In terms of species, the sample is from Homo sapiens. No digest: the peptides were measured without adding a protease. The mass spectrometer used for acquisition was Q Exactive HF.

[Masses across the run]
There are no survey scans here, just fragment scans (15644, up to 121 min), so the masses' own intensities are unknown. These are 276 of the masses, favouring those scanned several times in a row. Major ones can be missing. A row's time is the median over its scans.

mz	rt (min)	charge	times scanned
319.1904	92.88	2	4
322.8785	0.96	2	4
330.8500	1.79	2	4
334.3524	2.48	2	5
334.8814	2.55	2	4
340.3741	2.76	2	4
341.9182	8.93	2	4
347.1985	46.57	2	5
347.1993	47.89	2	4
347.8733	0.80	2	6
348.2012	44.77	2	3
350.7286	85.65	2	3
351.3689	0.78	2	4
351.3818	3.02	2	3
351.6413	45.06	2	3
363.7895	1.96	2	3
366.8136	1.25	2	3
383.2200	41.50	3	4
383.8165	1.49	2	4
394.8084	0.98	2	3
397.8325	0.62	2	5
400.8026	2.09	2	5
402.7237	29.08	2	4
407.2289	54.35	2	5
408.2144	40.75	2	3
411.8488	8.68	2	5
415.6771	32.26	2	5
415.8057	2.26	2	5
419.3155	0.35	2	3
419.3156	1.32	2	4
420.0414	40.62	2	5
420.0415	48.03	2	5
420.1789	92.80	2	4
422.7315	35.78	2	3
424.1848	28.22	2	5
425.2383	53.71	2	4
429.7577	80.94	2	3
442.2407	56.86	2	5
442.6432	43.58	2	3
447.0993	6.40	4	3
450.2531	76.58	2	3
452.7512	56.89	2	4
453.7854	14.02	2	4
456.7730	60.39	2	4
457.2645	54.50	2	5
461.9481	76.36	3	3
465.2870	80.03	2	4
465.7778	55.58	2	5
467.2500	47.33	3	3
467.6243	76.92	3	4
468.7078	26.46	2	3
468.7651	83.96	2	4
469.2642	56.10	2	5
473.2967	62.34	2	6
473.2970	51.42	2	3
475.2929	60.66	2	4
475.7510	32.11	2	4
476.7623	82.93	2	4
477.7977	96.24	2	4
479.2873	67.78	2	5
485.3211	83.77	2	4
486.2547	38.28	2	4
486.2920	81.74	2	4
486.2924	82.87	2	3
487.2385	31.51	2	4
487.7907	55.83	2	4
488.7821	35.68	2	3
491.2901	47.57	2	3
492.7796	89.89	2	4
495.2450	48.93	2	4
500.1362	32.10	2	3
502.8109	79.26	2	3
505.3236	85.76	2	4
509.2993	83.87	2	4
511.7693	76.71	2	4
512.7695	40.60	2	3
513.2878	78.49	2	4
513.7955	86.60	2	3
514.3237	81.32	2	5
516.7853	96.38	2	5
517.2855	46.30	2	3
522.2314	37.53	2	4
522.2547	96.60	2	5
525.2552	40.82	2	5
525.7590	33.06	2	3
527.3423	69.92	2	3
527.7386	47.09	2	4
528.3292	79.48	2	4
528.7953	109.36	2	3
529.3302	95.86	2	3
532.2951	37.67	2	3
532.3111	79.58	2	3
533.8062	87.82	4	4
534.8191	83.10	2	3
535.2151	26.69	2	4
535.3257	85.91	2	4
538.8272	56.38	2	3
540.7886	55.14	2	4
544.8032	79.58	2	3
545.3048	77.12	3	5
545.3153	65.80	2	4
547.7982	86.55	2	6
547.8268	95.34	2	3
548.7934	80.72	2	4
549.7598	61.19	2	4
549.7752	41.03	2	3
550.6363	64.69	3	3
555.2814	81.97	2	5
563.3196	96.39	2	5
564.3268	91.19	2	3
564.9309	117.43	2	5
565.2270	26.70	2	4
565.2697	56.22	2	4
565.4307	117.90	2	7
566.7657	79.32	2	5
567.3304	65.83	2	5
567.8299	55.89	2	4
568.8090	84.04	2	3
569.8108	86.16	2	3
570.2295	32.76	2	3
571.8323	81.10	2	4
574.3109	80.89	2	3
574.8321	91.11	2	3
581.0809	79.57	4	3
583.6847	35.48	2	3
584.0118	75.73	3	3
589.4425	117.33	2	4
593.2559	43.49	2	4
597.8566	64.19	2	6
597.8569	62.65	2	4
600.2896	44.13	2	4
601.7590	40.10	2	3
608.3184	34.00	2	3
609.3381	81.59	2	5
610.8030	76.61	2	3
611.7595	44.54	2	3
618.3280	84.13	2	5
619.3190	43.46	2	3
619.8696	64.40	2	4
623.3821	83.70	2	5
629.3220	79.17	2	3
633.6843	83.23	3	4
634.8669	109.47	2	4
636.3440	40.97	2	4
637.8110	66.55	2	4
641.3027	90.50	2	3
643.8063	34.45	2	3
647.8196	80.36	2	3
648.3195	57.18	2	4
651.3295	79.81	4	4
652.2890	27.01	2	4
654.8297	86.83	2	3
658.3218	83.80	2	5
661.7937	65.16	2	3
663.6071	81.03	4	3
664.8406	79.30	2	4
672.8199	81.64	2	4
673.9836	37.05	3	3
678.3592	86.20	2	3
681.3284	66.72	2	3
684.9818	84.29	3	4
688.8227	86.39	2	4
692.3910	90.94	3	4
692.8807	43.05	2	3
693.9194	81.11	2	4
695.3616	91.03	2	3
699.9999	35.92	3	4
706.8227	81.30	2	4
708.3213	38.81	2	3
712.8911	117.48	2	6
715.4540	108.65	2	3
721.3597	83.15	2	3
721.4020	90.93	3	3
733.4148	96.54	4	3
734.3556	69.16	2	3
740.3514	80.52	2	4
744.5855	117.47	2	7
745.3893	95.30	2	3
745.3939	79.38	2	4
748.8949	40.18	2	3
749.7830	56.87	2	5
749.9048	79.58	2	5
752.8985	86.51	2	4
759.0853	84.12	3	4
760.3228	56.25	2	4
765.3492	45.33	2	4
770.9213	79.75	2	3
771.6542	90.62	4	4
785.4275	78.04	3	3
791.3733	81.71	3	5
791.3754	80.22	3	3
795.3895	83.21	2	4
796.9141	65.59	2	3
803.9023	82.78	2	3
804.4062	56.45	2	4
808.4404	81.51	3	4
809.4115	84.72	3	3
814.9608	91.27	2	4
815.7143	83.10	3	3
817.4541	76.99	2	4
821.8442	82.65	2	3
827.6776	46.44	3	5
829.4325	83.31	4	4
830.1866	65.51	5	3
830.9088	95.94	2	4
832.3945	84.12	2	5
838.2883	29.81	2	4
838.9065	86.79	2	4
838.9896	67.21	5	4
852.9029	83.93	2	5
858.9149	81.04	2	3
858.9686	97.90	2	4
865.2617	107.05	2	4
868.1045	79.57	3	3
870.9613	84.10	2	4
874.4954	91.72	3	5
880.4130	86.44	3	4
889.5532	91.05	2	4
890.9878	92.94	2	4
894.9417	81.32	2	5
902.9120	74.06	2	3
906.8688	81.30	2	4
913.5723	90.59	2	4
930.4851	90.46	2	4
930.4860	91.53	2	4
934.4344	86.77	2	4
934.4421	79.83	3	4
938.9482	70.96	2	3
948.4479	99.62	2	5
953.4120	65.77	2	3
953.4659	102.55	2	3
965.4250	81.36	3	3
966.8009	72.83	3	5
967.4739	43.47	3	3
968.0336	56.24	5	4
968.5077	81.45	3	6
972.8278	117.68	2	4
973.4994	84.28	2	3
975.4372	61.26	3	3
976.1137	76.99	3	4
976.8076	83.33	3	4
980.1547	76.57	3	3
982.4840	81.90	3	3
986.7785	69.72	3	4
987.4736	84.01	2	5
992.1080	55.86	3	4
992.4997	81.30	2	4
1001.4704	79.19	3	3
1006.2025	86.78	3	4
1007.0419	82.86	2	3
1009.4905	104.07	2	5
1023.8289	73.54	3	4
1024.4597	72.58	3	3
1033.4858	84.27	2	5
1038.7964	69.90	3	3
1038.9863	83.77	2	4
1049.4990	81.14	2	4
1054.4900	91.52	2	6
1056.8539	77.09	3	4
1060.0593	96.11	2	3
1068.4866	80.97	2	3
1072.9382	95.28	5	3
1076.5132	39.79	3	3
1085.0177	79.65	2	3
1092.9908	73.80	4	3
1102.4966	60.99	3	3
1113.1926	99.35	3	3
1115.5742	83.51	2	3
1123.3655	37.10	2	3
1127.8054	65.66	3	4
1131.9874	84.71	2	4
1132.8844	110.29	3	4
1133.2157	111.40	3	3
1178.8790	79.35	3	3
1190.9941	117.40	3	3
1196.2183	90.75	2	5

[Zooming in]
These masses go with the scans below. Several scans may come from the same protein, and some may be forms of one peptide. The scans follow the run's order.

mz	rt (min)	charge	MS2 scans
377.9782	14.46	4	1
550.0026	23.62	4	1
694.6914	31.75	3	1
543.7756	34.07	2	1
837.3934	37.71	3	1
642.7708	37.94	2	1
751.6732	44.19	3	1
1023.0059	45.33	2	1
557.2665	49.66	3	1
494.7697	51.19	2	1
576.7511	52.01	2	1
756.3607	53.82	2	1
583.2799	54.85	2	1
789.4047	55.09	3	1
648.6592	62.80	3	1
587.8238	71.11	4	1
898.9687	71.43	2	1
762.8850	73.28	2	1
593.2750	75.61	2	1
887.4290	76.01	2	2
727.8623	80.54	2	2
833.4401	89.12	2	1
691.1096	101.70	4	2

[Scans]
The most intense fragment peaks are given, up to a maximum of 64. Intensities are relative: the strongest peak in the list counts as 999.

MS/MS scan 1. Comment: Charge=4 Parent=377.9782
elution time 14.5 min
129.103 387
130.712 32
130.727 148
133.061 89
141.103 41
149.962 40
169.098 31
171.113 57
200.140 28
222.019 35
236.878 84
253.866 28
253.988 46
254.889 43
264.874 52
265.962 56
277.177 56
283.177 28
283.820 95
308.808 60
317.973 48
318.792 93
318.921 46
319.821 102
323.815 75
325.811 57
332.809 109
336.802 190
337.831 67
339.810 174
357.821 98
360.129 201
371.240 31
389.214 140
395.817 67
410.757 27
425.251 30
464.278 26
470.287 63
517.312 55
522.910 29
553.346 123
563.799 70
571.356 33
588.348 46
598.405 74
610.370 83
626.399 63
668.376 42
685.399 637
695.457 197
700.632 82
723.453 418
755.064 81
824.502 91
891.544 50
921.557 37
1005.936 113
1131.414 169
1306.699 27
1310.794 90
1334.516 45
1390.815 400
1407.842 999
Ions assigned: 133.061 y1; 171.113 a2; 283.177 internal PGK; 371.240 internal GKKG; 389.214 y4; 425.251 internal PAKGA; 517.312 y5; 553.346 internal PAKGAK; 588.348 y6; 668.376 y7-NH3; 685.399 y7; 824.502 b9; 921.557 b10; 1310.794 y14; 1390.815 y15-NH3; 1407.842 y15
Candidate: TPGKKGAAIPAKGAKN [90%]

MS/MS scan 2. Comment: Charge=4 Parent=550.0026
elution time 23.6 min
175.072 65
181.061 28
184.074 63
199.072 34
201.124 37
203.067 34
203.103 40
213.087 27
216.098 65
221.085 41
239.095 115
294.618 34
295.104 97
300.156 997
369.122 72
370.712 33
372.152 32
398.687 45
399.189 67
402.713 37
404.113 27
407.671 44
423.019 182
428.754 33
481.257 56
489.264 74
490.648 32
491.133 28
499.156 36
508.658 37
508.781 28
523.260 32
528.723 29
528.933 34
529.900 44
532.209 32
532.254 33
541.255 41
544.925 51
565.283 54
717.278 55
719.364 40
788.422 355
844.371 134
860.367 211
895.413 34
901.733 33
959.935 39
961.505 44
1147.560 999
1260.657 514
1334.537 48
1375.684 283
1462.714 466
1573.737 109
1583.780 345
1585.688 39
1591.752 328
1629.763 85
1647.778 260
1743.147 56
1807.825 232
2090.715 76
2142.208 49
Ions assigned: 175.072 b2; 203.067 internal SD; 216.098 internal SQ; 300.156 internal LGE; 372.152 b4-H2O; 481.257 y9++; 565.283 y11-H2O++; 717.278 b7-H2O; 719.364 y6; 895.413 y17-H2O++; 959.935 y18-NH3++; 961.505 y9; 1147.560 y11; 1260.657 y12; 1375.684 y13; 1462.714 y14; 1573.737 y15-H2O; 1591.752 y15; 1807.825 y17
Candidate: SSSQSEESDLGEGGKKRESEA [90%]

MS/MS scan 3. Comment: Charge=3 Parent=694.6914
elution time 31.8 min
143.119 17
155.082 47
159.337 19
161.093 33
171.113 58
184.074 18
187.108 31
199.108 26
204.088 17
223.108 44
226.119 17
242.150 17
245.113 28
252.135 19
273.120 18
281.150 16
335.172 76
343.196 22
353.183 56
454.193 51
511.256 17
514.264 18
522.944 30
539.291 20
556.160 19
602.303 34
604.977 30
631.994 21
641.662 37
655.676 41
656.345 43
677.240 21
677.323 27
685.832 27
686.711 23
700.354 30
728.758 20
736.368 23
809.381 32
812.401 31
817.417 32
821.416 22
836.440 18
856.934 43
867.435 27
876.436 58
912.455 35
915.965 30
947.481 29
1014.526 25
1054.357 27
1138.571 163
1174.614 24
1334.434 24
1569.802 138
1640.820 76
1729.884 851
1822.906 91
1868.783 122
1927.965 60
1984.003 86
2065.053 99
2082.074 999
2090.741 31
Ions assigned: 155.082 b2; 161.093 y2; 242.150 y3-H2O; 252.135 b3; 273.120 internal GTN; 335.172 b4-H2O; 353.183 b4; 677.323 b8-H2O; 809.381 b9; 856.934 y19-NH3++; 867.435 b19-H2O++; 876.436 b19++; 915.965 y20++; 1174.614 y13; 1729.884 y19; 1822.906 b20; 1927.965 y21
Candidate: PGPTPSGTNVGSSGRSPSKAVAA [90%]

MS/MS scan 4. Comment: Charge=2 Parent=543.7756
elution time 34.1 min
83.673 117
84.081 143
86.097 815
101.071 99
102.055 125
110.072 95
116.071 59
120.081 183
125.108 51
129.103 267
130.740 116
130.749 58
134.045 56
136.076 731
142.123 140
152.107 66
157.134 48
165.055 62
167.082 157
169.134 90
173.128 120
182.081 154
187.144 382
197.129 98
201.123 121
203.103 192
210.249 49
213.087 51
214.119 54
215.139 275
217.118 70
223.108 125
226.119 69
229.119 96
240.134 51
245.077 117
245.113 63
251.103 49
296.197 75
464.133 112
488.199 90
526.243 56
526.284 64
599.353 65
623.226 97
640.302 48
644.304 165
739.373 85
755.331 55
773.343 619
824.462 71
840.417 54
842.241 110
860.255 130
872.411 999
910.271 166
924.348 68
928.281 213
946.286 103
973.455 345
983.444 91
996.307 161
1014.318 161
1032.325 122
Ions assigned: 86.097 immonium L/I; 101.071 immonium Q; 102.055 immonium E; 134.045 y1; 173.128 internal TV-CO; 187.144 a2; 197.129 b2-H2O; 201.123 internal TV; 215.139 b2; 226.119 internal PQ; 229.119 internal VE; 245.077 y2-H2O; 296.197 b3-H2O; 488.199 y4; 599.353 b5; 644.304 y5; 755.331 y6-H2O; 773.343 y6; 824.462 b7; 872.411 y7; 973.455 y8
Candidate: LTVERPQED [99%]

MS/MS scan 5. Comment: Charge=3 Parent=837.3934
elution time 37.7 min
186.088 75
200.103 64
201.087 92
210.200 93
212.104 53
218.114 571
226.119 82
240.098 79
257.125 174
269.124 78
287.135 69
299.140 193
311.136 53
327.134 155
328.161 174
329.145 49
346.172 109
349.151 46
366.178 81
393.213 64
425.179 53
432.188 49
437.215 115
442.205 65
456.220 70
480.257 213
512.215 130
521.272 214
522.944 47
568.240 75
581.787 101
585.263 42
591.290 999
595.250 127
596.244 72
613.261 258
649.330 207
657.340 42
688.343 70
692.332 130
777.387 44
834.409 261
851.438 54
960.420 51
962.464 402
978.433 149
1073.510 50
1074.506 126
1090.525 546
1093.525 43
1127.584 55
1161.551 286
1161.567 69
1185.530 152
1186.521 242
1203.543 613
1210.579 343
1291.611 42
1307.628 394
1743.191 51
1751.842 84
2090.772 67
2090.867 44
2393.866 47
Ions assigned: 200.103 y2-H2O; 201.087 y2-NH3; 212.104 internal GPG; 218.114 y2; 269.124 internal GPGG; 287.135 internal GQT; 299.140 a2; 327.134 b2; 328.161 y3-H2O; 329.145 y3-NH3; 346.172 y3; 349.151 internal YGQ; 366.178 internal PGPGG; 393.213 internal PPPT; 437.215 internal PGGPQ; 442.205 internal QQGQ; 456.220 y4-H2O; 512.215 b4; 521.272 internal PPPTQ; 585.263 y5-NH3; 595.250 b5-H2O; 613.261 b5; 649.330 internal PPPTQQ; 960.420 b10-H2O; 978.433 b10; 1185.530 b12-H2O; 1186.521 b12-NH3; 1203.543 b12; 1210.579 y11; 1307.628 y12
Candidate: YYGQTPGPGGPQPPPTQQGQQQAQ [90%]

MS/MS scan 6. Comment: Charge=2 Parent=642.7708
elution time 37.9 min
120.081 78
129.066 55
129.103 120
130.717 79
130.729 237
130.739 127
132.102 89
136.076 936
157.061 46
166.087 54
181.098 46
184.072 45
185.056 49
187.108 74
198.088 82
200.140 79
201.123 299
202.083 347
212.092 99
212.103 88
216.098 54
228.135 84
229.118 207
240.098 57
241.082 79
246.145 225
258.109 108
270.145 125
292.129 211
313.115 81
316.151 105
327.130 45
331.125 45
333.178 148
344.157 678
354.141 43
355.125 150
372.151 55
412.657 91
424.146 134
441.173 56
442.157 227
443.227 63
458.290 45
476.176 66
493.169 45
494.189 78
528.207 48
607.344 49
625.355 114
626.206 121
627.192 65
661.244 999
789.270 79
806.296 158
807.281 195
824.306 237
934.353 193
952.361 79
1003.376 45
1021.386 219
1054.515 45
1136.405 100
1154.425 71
Ions assigned: 132.102 y1; 136.076 immonium Y; 184.072 internal NS-H2O; 198.088 internal QS-H2O; 202.083 internal NS; 216.098 internal QS; 228.135 y2-H2O; 229.118 y2-NH3; 240.098 b2-H2O; 241.082 b2-NH3; 246.145 y2; 258.109 b2; 292.129 internal YQ; 313.115 internal ENS-H2O; 316.151 y3-NH3; 331.125 internal ENS; 333.178 y3; 344.157 a3; 354.141 b3-H2O; 355.125 b3-NH3; 372.151 b3; 441.173 b4-H2O; 442.157 b4-NH3; 443.227 y4-H2O; 494.189 internal SDYQ; 528.207 b5-H2O; 661.244 b6; 806.296 b7-H2O; 807.281 b7-NH3; 824.306 b7; 934.353 b8-H2O; 952.361 b8; 1021.386 b9-H2O; 1136.405 b10-NH3
Candidate: QENSSDYQSNL [99%]

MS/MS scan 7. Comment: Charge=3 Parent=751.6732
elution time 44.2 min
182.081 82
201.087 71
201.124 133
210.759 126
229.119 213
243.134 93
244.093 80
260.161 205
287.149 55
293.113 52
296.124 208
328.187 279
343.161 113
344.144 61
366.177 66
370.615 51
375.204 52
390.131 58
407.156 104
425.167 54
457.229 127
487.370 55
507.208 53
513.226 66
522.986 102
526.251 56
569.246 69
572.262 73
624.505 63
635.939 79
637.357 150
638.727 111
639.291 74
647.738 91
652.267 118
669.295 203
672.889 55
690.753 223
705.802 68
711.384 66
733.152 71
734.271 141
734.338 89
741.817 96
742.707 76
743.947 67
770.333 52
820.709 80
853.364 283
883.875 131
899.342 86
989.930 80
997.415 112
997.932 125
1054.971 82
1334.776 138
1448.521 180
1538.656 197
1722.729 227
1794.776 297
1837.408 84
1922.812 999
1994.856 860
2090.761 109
Ions assigned: 201.124 a2; 229.119 b2; 243.134 y2-NH3; 260.161 y2; 366.177 b3; 639.291 y13-H2O++; 705.802 b13++; 997.415 b20++; 1538.656 b15; 1722.729 b17; 1922.812 b19
Candidate: VEHGFETASHEGEAGPSAEALQ [90%]

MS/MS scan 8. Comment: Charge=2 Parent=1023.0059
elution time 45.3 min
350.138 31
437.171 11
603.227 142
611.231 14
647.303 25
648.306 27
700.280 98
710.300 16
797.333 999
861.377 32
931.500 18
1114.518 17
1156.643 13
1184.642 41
Ions assigned: 350.138 y3; 437.171 y4; 861.377 y8; 931.500 b8; 1114.518 y11; 1156.643 a11; 1184.642 b11
Candidate: YTLPRQATPGVPAQQSPSM(+15.99) [60%]; else something else [40%]

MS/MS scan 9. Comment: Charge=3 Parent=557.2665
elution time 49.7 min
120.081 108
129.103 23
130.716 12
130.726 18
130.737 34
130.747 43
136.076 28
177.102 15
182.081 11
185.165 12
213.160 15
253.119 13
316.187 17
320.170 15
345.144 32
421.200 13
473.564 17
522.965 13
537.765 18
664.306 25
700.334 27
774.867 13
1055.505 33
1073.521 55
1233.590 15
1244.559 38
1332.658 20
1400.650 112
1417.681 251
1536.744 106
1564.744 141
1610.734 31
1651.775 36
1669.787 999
Ions assigned: 120.081 immonium F; 136.076 immonium Y; 253.119 y2; 320.170 b6++; 700.334 b13-H2O++; 1055.505 b9-H2O; 1073.521 b9; 1244.559 b11-NH3; 1400.650 b13-NH3; 1417.681 b13; 1536.744 a14; 1564.744 b14; 1669.787 prec
Candidate: RGRPGDRYDGMVGFS [90%]

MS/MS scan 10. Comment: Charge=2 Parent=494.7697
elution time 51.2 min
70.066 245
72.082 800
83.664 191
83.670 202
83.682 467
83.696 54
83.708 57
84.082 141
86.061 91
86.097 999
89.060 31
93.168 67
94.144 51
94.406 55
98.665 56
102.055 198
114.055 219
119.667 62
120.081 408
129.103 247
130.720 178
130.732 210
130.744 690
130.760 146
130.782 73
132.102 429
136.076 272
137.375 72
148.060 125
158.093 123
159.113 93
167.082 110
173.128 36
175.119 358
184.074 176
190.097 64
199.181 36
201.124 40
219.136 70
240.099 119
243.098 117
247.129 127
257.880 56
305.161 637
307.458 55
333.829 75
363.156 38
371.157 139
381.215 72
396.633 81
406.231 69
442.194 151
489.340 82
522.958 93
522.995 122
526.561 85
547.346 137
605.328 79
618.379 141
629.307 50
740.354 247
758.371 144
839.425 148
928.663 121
Ions assigned: 72.082 immonium V; 84.082 immonium K-NH3; 86.061 a1; 86.097 immonium L/I; 102.055 immonium E; 114.055 b1; 132.102 y1; 243.098 b2; 371.157 b3; 442.194 b4; 547.346 y5; 618.379 y6; 740.354 b7-H2O; 758.371 b7; 839.425 b8-H2O
Candidate: (+42.01)-AEQATKSVL [99%]

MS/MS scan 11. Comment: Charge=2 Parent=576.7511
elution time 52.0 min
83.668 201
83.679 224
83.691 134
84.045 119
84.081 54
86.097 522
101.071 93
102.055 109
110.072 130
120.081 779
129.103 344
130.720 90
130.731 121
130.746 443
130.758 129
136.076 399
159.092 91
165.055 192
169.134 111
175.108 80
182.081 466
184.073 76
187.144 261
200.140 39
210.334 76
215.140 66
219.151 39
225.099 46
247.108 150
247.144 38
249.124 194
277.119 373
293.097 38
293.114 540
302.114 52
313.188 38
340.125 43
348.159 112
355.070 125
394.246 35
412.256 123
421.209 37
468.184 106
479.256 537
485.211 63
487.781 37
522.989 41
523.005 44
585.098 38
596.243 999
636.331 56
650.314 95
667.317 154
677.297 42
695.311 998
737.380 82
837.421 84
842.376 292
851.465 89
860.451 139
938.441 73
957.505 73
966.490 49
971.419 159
Ions assigned: 84.045 immonium E-H2O; 101.071 immonium Q; 102.055 immonium E; 110.072 immonium H; 120.081 immonium F; 136.076 immonium Y; 182.081 y1; 219.151 internal VF-CO; 225.099 b2; 247.144 internal VF; 249.124 internal FE-CO; 277.119 internal FE; 293.114 y2-H2O; 340.125 b3; 348.159 b6++; 468.184 b4; 596.243 b5; 667.317 a6; 677.297 b6-H2O; 695.311 b6; 842.376 b7; 971.419 b8
Candidate: HSDQQVFEY [99%]

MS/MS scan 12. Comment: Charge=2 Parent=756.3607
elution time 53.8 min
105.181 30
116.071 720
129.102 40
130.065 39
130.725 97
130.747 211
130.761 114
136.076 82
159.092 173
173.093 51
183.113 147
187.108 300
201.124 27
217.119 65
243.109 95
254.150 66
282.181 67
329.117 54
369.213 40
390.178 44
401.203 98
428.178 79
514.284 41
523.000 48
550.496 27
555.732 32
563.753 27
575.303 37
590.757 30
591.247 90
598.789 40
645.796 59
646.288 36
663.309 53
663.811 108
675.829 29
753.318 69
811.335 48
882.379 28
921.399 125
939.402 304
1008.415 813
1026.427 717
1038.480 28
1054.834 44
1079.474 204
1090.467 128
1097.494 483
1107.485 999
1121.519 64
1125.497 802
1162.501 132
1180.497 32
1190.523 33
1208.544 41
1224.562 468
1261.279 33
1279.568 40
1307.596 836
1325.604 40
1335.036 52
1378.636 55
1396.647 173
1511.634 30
Ions assigned: 116.071 y1; 159.092 immonium W; 173.093 internal TA; 183.113 internal VT-H2O; 187.108 y2; 201.124 internal VT; 369.213 y4-H2O; 663.309 b12++; 811.335 b7; 939.402 b8; 1008.415 b9-H2O; 1026.427 b9; 1097.494 a10; 1107.485 b10-H2O; 1121.519 y11-H2O; 1125.497 b10; 1224.562 b11; 1307.596 b12-H2O; 1325.604 b12; 1378.636 b13-H2O; 1396.647 b13
Candidate: WSVDHGEQSVVTAP [75%]; else SWVDHGEQSVVTAP [20%]

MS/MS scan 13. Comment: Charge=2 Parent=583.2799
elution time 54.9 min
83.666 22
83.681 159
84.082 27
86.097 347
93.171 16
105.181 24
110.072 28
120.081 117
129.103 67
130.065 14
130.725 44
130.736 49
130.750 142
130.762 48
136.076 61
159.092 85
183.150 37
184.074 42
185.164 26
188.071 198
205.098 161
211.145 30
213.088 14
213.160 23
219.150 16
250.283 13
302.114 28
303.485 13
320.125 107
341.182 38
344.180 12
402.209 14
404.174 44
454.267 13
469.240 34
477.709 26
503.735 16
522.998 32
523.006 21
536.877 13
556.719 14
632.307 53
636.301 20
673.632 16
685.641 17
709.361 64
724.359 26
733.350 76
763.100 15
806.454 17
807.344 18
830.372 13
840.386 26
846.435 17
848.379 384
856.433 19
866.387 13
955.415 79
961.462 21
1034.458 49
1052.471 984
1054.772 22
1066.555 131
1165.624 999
Ions assigned: 84.082 immonium K-NH3; 86.097 immonium L/I; 136.076 immonium Y; 159.092 immonium W; 183.150 a2; 205.098 y1; 211.145 b2; 302.114 y2-H2O; 320.125 y2; 341.182 internal PDK; 454.267 b4; 469.240 internal PDKQ; 632.307 internal PDKQY; 733.350 internal PDKQYT; 840.386 y6; 846.435 b7; 955.415 y7; 961.462 b8; 1034.458 y8-H2O; 1052.471 y8
Candidate: IPDKQYTDW [99%]

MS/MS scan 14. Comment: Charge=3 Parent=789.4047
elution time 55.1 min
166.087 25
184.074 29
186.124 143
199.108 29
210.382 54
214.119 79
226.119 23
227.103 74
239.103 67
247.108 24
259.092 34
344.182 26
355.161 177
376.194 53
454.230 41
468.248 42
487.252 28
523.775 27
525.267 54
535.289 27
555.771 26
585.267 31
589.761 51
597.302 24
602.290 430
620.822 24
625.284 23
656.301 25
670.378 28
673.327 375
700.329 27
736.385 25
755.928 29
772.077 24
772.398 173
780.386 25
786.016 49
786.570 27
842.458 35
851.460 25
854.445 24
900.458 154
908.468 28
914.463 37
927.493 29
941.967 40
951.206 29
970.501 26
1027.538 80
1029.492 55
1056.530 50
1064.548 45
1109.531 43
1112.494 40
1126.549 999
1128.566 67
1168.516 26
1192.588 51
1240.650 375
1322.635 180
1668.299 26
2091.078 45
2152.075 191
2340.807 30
Ions assigned: 186.124 a2; 199.108 internal PE-CO; 214.119 b2; 227.103 internal PE; 355.161 internal PEQ; 376.194 y3; 454.230 internal PEQV; 468.248 internal LPEQ; 525.267 internal PEQVA; 555.771 b11-NH3++; 585.267 y5-NH3; 602.290 y5; 620.822 b12++; 656.301 y6-NH3; 673.327 y6; 700.329 b7; 772.398 y7; 900.458 y8; 927.493 b9; 1029.492 y9; 1056.530 b10; 1109.531 y10-NH3; 1126.549 y10; 1240.650 b12
Candidate: NVGQTAEKVEALPEQVAPESRN [99%]

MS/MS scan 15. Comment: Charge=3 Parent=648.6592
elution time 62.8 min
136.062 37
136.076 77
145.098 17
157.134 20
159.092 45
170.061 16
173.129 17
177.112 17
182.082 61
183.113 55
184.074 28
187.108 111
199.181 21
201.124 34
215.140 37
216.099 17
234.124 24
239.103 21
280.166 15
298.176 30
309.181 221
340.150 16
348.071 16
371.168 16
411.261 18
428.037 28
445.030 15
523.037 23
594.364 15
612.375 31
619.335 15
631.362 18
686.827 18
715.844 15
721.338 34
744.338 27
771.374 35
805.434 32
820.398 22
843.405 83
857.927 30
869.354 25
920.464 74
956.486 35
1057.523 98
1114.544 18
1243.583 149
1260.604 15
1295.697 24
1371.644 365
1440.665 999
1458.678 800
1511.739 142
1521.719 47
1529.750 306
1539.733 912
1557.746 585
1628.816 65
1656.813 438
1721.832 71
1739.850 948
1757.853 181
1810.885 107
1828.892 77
Ions assigned: 136.076 immonium Y; 159.092 immonium W; 173.129 internal VT-CO; 183.113 internal VT-H2O; 187.108 y2; 201.124 internal VT; 216.099 internal QS; 619.335 b4; 805.434 b6; 820.398 b14-NH3++; 920.464 b7; 1057.523 b8; 1114.544 b9; 1243.583 b10; 1371.644 b11; 1440.665 b12-H2O; 1458.678 b12; 1529.750 a13; 1539.733 b13-H2O; 1557.746 b13; 1628.816 a14; 1656.813 b14; 1739.850 b15-H2O; 1757.853 b15; 1810.885 b16-H2O; 1828.892 b16
Candidate: YRLWSVDHGEQSVVTAP [99%]

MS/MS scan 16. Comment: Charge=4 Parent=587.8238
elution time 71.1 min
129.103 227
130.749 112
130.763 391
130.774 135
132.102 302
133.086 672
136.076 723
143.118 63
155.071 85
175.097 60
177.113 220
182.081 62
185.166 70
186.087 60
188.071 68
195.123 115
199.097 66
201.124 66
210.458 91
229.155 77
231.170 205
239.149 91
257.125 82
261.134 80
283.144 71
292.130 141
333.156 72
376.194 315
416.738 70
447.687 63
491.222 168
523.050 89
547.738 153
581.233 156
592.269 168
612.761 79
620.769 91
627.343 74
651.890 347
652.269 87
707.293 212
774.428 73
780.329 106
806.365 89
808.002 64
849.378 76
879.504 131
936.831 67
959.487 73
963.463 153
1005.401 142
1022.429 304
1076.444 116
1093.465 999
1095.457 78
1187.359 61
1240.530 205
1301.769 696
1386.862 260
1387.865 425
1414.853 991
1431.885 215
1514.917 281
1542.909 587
Ions assigned: 129.103 a2; 136.076 immonium Y; 376.194 y4; 491.222 y5; 592.269 y6; 707.293 y7; 806.365 y8; 1301.769 b12; 1386.862 a13; 1387.865 a13 M+1; 1414.853 b13; 1514.917 a14; 1542.909 b14
Candidate: VGIRSSYIRVLGIQVDTDGSGR [90%]
Further peaks fit a co-eluting peptide: AQHDEAQQNAFYQVL (3+, m/z 587.95): 132.102 y1; 231.170 y2; 581.233 b5; 652.269 b6; 780.329 b7; 1022.429 b9; 1093.465 b10; 1240.530 b11

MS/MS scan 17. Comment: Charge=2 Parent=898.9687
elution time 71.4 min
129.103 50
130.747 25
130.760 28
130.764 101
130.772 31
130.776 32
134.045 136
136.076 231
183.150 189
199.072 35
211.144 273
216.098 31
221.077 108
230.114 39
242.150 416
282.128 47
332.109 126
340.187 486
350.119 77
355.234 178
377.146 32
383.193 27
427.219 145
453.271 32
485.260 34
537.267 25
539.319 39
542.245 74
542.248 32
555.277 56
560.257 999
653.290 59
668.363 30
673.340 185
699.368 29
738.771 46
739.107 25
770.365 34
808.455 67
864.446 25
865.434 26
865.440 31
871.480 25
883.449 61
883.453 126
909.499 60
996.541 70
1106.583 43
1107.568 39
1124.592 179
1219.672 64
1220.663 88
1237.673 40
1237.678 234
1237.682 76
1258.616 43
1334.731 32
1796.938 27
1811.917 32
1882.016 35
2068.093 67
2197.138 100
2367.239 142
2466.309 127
Ions assigned: 134.045 y1; 183.150 internal LP-CO; 211.144 internal LP; 216.098 internal SQ; 221.077 y2; 242.150 b2; 332.109 y3-H2O; 340.187 internal PLE; 350.119 y3; 355.234 b3; 383.193 internal PSPT; 427.219 internal PLES; 453.271 internal LPLE; 539.319 b5; 542.245 y5-H2O; 555.277 internal PSPTAT; 560.257 y5; 673.340 y6; 808.455 b8; 909.499 b9; 996.541 b10; 1106.583 b11-H2O; 1107.568 b11-NH3; 1124.592 b11; 1219.672 b12-H2O; 1220.663 b12-NH3; 1237.678 b12; 1258.616 y12; 1334.731 b13; 1796.938 prec
Candidate: LQLPSPTATSQLPLESD [99%]

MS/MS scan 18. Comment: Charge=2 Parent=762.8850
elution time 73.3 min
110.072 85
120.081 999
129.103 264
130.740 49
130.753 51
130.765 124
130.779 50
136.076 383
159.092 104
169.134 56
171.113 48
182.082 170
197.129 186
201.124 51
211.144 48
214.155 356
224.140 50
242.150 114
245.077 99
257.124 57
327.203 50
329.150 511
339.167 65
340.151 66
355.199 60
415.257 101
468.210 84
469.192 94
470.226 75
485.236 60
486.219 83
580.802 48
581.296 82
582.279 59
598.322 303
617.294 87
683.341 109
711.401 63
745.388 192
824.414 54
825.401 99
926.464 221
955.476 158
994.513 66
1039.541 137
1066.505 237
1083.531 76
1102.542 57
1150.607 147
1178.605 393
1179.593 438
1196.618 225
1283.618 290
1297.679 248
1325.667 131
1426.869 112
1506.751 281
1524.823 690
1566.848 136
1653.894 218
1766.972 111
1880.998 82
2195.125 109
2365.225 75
Ions assigned: 120.081 immonium F; 136.076 immonium Y; 171.113 internal GL; 182.082 y1; 214.155 a2; 224.140 b2-H2O; 242.150 b2; 245.077 internal DE; 329.150 y2; 339.167 b3-H2O; 340.151 b3-NH3; 355.199 b6-H2O++; 468.210 b4-H2O; 469.192 b4-NH3; 486.219 b4; 581.296 b5-H2O; 582.279 b5-NH3; 683.341 y6; 824.414 b7-H2O; 825.401 b7-NH3; 926.464 y8; 1039.541 y9; 1066.505 b10-NH3; 1083.531 b10; 1178.605 b11-H2O; 1179.593 b11-NH3; 1196.618 b11; 1283.618 y11; 1325.667 b12-H2O
Candidate: QIDEIKDPSGLFY [99%]

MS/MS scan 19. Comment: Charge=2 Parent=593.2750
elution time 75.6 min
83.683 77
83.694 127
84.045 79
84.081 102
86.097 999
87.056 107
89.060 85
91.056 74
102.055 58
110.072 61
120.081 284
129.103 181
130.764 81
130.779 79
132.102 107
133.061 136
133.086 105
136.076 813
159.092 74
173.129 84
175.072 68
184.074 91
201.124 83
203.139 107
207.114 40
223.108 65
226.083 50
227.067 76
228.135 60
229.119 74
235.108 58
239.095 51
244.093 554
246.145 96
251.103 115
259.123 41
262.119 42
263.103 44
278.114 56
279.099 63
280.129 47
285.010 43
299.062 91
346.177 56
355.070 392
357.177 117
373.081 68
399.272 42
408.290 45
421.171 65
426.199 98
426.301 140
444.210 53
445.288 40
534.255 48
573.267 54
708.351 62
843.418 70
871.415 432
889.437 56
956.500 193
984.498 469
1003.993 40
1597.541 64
Ions assigned: 84.045 immonium Q-NH3; 86.097 immonium L/I; 87.056 immonium N; 120.081 immonium F; 132.102 y1; 136.076 immonium Y; 173.129 internal IS-CO; 201.124 internal IS; 207.114 internal SF-CO; 226.083 b2-H2O; 227.067 b2-NH3; 228.135 y2-H2O; 229.119 y2-NH3; 235.108 internal SF; 244.093 b2; 246.145 y2; 251.103 internal DY-CO; 278.114 internal YN; 279.099 internal DY; 357.177 b3; 421.171 internal SFAD; 426.199 b4-H2O; 444.210 b4; 573.267 b5-H2O
Candidate: DQISFADYNL [99%]

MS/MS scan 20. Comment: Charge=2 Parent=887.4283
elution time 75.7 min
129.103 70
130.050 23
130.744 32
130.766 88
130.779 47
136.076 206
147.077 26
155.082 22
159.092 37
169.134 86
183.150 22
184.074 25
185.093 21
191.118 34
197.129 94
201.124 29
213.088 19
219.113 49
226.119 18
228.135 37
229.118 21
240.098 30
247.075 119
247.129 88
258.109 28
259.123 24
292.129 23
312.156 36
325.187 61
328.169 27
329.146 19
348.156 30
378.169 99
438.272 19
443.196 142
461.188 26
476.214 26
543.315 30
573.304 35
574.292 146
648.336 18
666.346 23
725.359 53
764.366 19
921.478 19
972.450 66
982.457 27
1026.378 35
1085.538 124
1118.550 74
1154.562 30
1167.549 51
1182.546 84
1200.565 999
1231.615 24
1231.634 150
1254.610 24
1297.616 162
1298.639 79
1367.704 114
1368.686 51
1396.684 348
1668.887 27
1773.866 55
Ions assigned: 169.134 internal PV-CO; 185.093 internal DP-CO; 191.118 a2; 197.129 internal PV; 213.088 internal DP; 219.113 b2; 226.119 internal QP; 229.118 y2-H2O; 240.098 internal EQ-H2O; 247.075 internal MD; 247.129 y2; 258.109 internal EQ; 312.156 internal DPV; 328.169 internal PVM; 329.146 internal AEQ; 348.156 b3; 378.169 y3; 443.196 internal DPVM; 476.214 b4; 574.292 y5; 725.359 internal PRQDLD; 764.366 b13++; 972.450 b8; 1085.538 b9; 1182.546 b10-H2O; 1200.565 b10; 1297.616 b11; 1298.639 y11; 1368.686 a12; 1396.684 b12
Candidate: FAEQPRQDLDPVMDL [99%]

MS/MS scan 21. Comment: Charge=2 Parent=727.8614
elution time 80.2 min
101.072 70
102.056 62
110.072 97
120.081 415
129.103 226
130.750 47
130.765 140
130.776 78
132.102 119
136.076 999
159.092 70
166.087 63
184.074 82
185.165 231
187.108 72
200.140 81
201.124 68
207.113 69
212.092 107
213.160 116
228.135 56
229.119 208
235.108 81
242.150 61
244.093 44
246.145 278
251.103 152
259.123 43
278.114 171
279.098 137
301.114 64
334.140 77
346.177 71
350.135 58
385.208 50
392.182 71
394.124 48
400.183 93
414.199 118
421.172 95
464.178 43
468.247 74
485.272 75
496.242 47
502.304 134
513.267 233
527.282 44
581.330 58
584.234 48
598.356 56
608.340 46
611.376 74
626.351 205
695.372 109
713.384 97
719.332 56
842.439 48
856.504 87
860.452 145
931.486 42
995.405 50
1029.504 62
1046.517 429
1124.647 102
Against scan 19, the neutral mass is about 269.17 Da heavier. Recurring here: scan 19's y1 and y2. Moved by the same mass: scan 19's b2 to 513.267 (b5 here), b3 to 626.351 (b6 here), b4 to 713.384 (b7 here).
Ions assigned: 101.072 immonium Q; 120.081 immonium F; 132.102 y1; 136.076 immonium Y; 185.165 a2; 201.124 internal IS; 207.113 internal SF-CO; 213.160 b2; 228.135 y2-H2O; 229.119 y2-NH3; 235.108 internal SF; 242.150 internal QI; 244.093 internal DQ; 246.145 y2; 251.103 internal DY-CO; 278.114 internal YN; 279.098 internal DY; 301.114 internal GDQ; 334.140 internal FAD; 350.135 internal ADY; 385.208 b4; 392.182 y3-NH3; 400.183 internal VGDQ; 414.199 internal GDQI; 421.172 internal SFAD; 464.178 internal ADYN; 485.272 a5; 496.242 b5-NH3; 513.267 b5; 598.356 a6; 608.340 b6-H2O; 626.351 b6; 695.372 b7-H2O; 713.384 b7; 842.439 b8-H2O; 860.452 b8; 931.486 b9; 1046.517 b10
Candidate: IVGDQISFADYNL [99%]

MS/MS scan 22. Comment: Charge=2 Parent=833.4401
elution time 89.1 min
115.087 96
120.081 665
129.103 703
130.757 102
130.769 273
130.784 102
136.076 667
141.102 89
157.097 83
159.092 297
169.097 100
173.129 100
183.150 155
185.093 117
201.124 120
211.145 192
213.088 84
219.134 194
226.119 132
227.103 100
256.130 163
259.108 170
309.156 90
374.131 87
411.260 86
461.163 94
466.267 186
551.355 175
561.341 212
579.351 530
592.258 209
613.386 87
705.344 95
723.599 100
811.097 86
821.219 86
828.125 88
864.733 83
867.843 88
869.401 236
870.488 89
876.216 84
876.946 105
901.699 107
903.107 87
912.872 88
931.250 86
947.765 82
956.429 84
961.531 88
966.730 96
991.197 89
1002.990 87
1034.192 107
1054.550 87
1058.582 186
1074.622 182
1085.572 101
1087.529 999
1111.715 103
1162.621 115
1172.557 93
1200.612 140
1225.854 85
Ions assigned: 157.097 a2; 185.093 b2; 201.124 y2-H2O; 219.134 y2; 256.130 b3; 466.267 b5; 551.355 a6; 561.341 b6-H2O; 579.351 b6; 592.258 y7; 705.344 y8; 961.531 b10; 1074.622 b11; 1087.529 y12; 1200.612 y13
Candidate: SPAPLLPGDLLGGGSDSI [90%]

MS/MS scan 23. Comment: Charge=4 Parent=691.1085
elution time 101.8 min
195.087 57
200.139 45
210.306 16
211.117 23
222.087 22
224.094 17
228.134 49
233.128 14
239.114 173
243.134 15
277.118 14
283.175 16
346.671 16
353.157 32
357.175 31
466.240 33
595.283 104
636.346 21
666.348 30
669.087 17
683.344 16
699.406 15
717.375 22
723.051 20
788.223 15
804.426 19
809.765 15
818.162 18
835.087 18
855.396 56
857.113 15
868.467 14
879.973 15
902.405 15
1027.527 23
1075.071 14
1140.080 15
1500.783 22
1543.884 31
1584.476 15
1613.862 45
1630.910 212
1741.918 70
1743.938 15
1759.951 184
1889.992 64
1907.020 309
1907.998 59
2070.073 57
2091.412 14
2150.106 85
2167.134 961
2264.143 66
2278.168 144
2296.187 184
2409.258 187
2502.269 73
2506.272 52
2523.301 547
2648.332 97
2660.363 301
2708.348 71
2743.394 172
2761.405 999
Ions assigned: 200.139 internal NL-CO; 211.117 a2; 228.134 internal NL; 239.114 b2; 243.134 y2-NH3; 277.118 internal FE; 346.671 b6++; 353.157 b3; 357.175 y3-H2O; 466.240 b4; 595.283 b5; 636.346 y15+++; 723.051 y17+++; 855.396 b7; 1075.071 y17-H2O++; 1140.080 y18-NH3++; 1543.884 y12; 1630.910 y13; 1759.951 y14; 1889.992 y15-NH3; 1907.020 y15; 2070.073 y16; 2150.106 y17-NH3; 2167.134 y17; 2278.168 y18-H2O; 2296.187 y18; 2409.258 y19; 2502.269 b20; 2506.272 y20-NH3; 2523.301 y20; 2660.363 y21; 2761.405 prec
Candidate: THNLEPYFESFINNLRRRVDQL [99%]

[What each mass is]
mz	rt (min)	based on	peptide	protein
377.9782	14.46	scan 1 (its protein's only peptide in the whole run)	TPGKKGAAIPAKGAKN	NCL (rests on one peptide)
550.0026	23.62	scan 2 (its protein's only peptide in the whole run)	SSSQSEESDLGEGGKKRESEA	APPL1 (rests on one peptide)
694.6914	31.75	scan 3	PGPTPSGTNVGSSGRSPSKAVAA	SEC61B
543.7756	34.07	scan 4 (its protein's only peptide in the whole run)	LTVERPQED	DBNDD1 (rests on one peptide)
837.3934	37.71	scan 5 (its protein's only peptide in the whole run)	YYGQTPGPGGPQPPPTQQGQQQAQ	KHSRP (rests on one peptide)
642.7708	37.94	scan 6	QENSSDYQSNL	HNRNPH2
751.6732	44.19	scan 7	VEHGFETASHEGEAGPSAEALQ	NACC1
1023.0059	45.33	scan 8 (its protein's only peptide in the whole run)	YTLPRQATPGVPAQQSPSM(+15.99) (uncertain)	KDM1A, if the peptide is right (rests on one peptide)
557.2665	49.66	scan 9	RGRPGDRYDGMVGFS	HNRNPK
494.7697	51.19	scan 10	(+42.01)-AEQATKSVL	ACP1
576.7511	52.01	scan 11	HSDQQVFEY	UTP4
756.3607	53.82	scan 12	WSVDHGEQSVVTAP (uncertain)	TAB1, if the peptide is right
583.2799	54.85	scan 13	IPDKQYTDW	UTP4
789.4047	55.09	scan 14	NVGQTAEKVEALPEQVAPESRN	NACC1
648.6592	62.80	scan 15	YRLWSVDHGEQSVVTAP	TAB1
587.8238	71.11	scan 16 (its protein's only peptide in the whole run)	VGIRSSYIRVLGIQVDTDGSGR	MCM5 (rests on one peptide)
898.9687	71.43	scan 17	LQLPSPTATSQLPLESD	HNRNPK
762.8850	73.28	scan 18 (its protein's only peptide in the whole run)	QIDEIKDPSGLFY	ACTR6 (rests on one peptide)
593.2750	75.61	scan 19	DQISFADYNL	GSTP1
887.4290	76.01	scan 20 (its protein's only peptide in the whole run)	FAEQPRQDLDPVMDL	SNX18 (rests on one peptide)
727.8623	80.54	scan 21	IVGDQISFADYNL	GSTP1
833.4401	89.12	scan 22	SPAPLLPGDLLGGGSDSI	TNRC6B
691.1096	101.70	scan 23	THNLEPYFESFINNLRRRVDQL	KRT1 (or a close relative)

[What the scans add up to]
- Scans 7 and 14: 2 peptides of Nucleus accumbens-associated protein 1 (NACC1, Q96RE7). These scans cover residues 311-332 and 506-527 of its 527 residues.
- Scans 9 and 17: 2 peptides of Heterogeneous nuclear ribonucleoprotein K (HNRNPK, P61978). These scans cover residues 112-128 and 326-340 of its 463 residues.
- Scans 11 and 13: 2 peptides of U3 small nucleolar RNA-associated protein 4 homolog (UTP4, Q969X6). These scans cover residues 545-553 and 555-563 of its 686 residues.
- Scans 19 and 21: 2 peptides of Glutathione S-transferase P (GSTP1, P09211). These scans cover residues 144-156 of its 210 residues.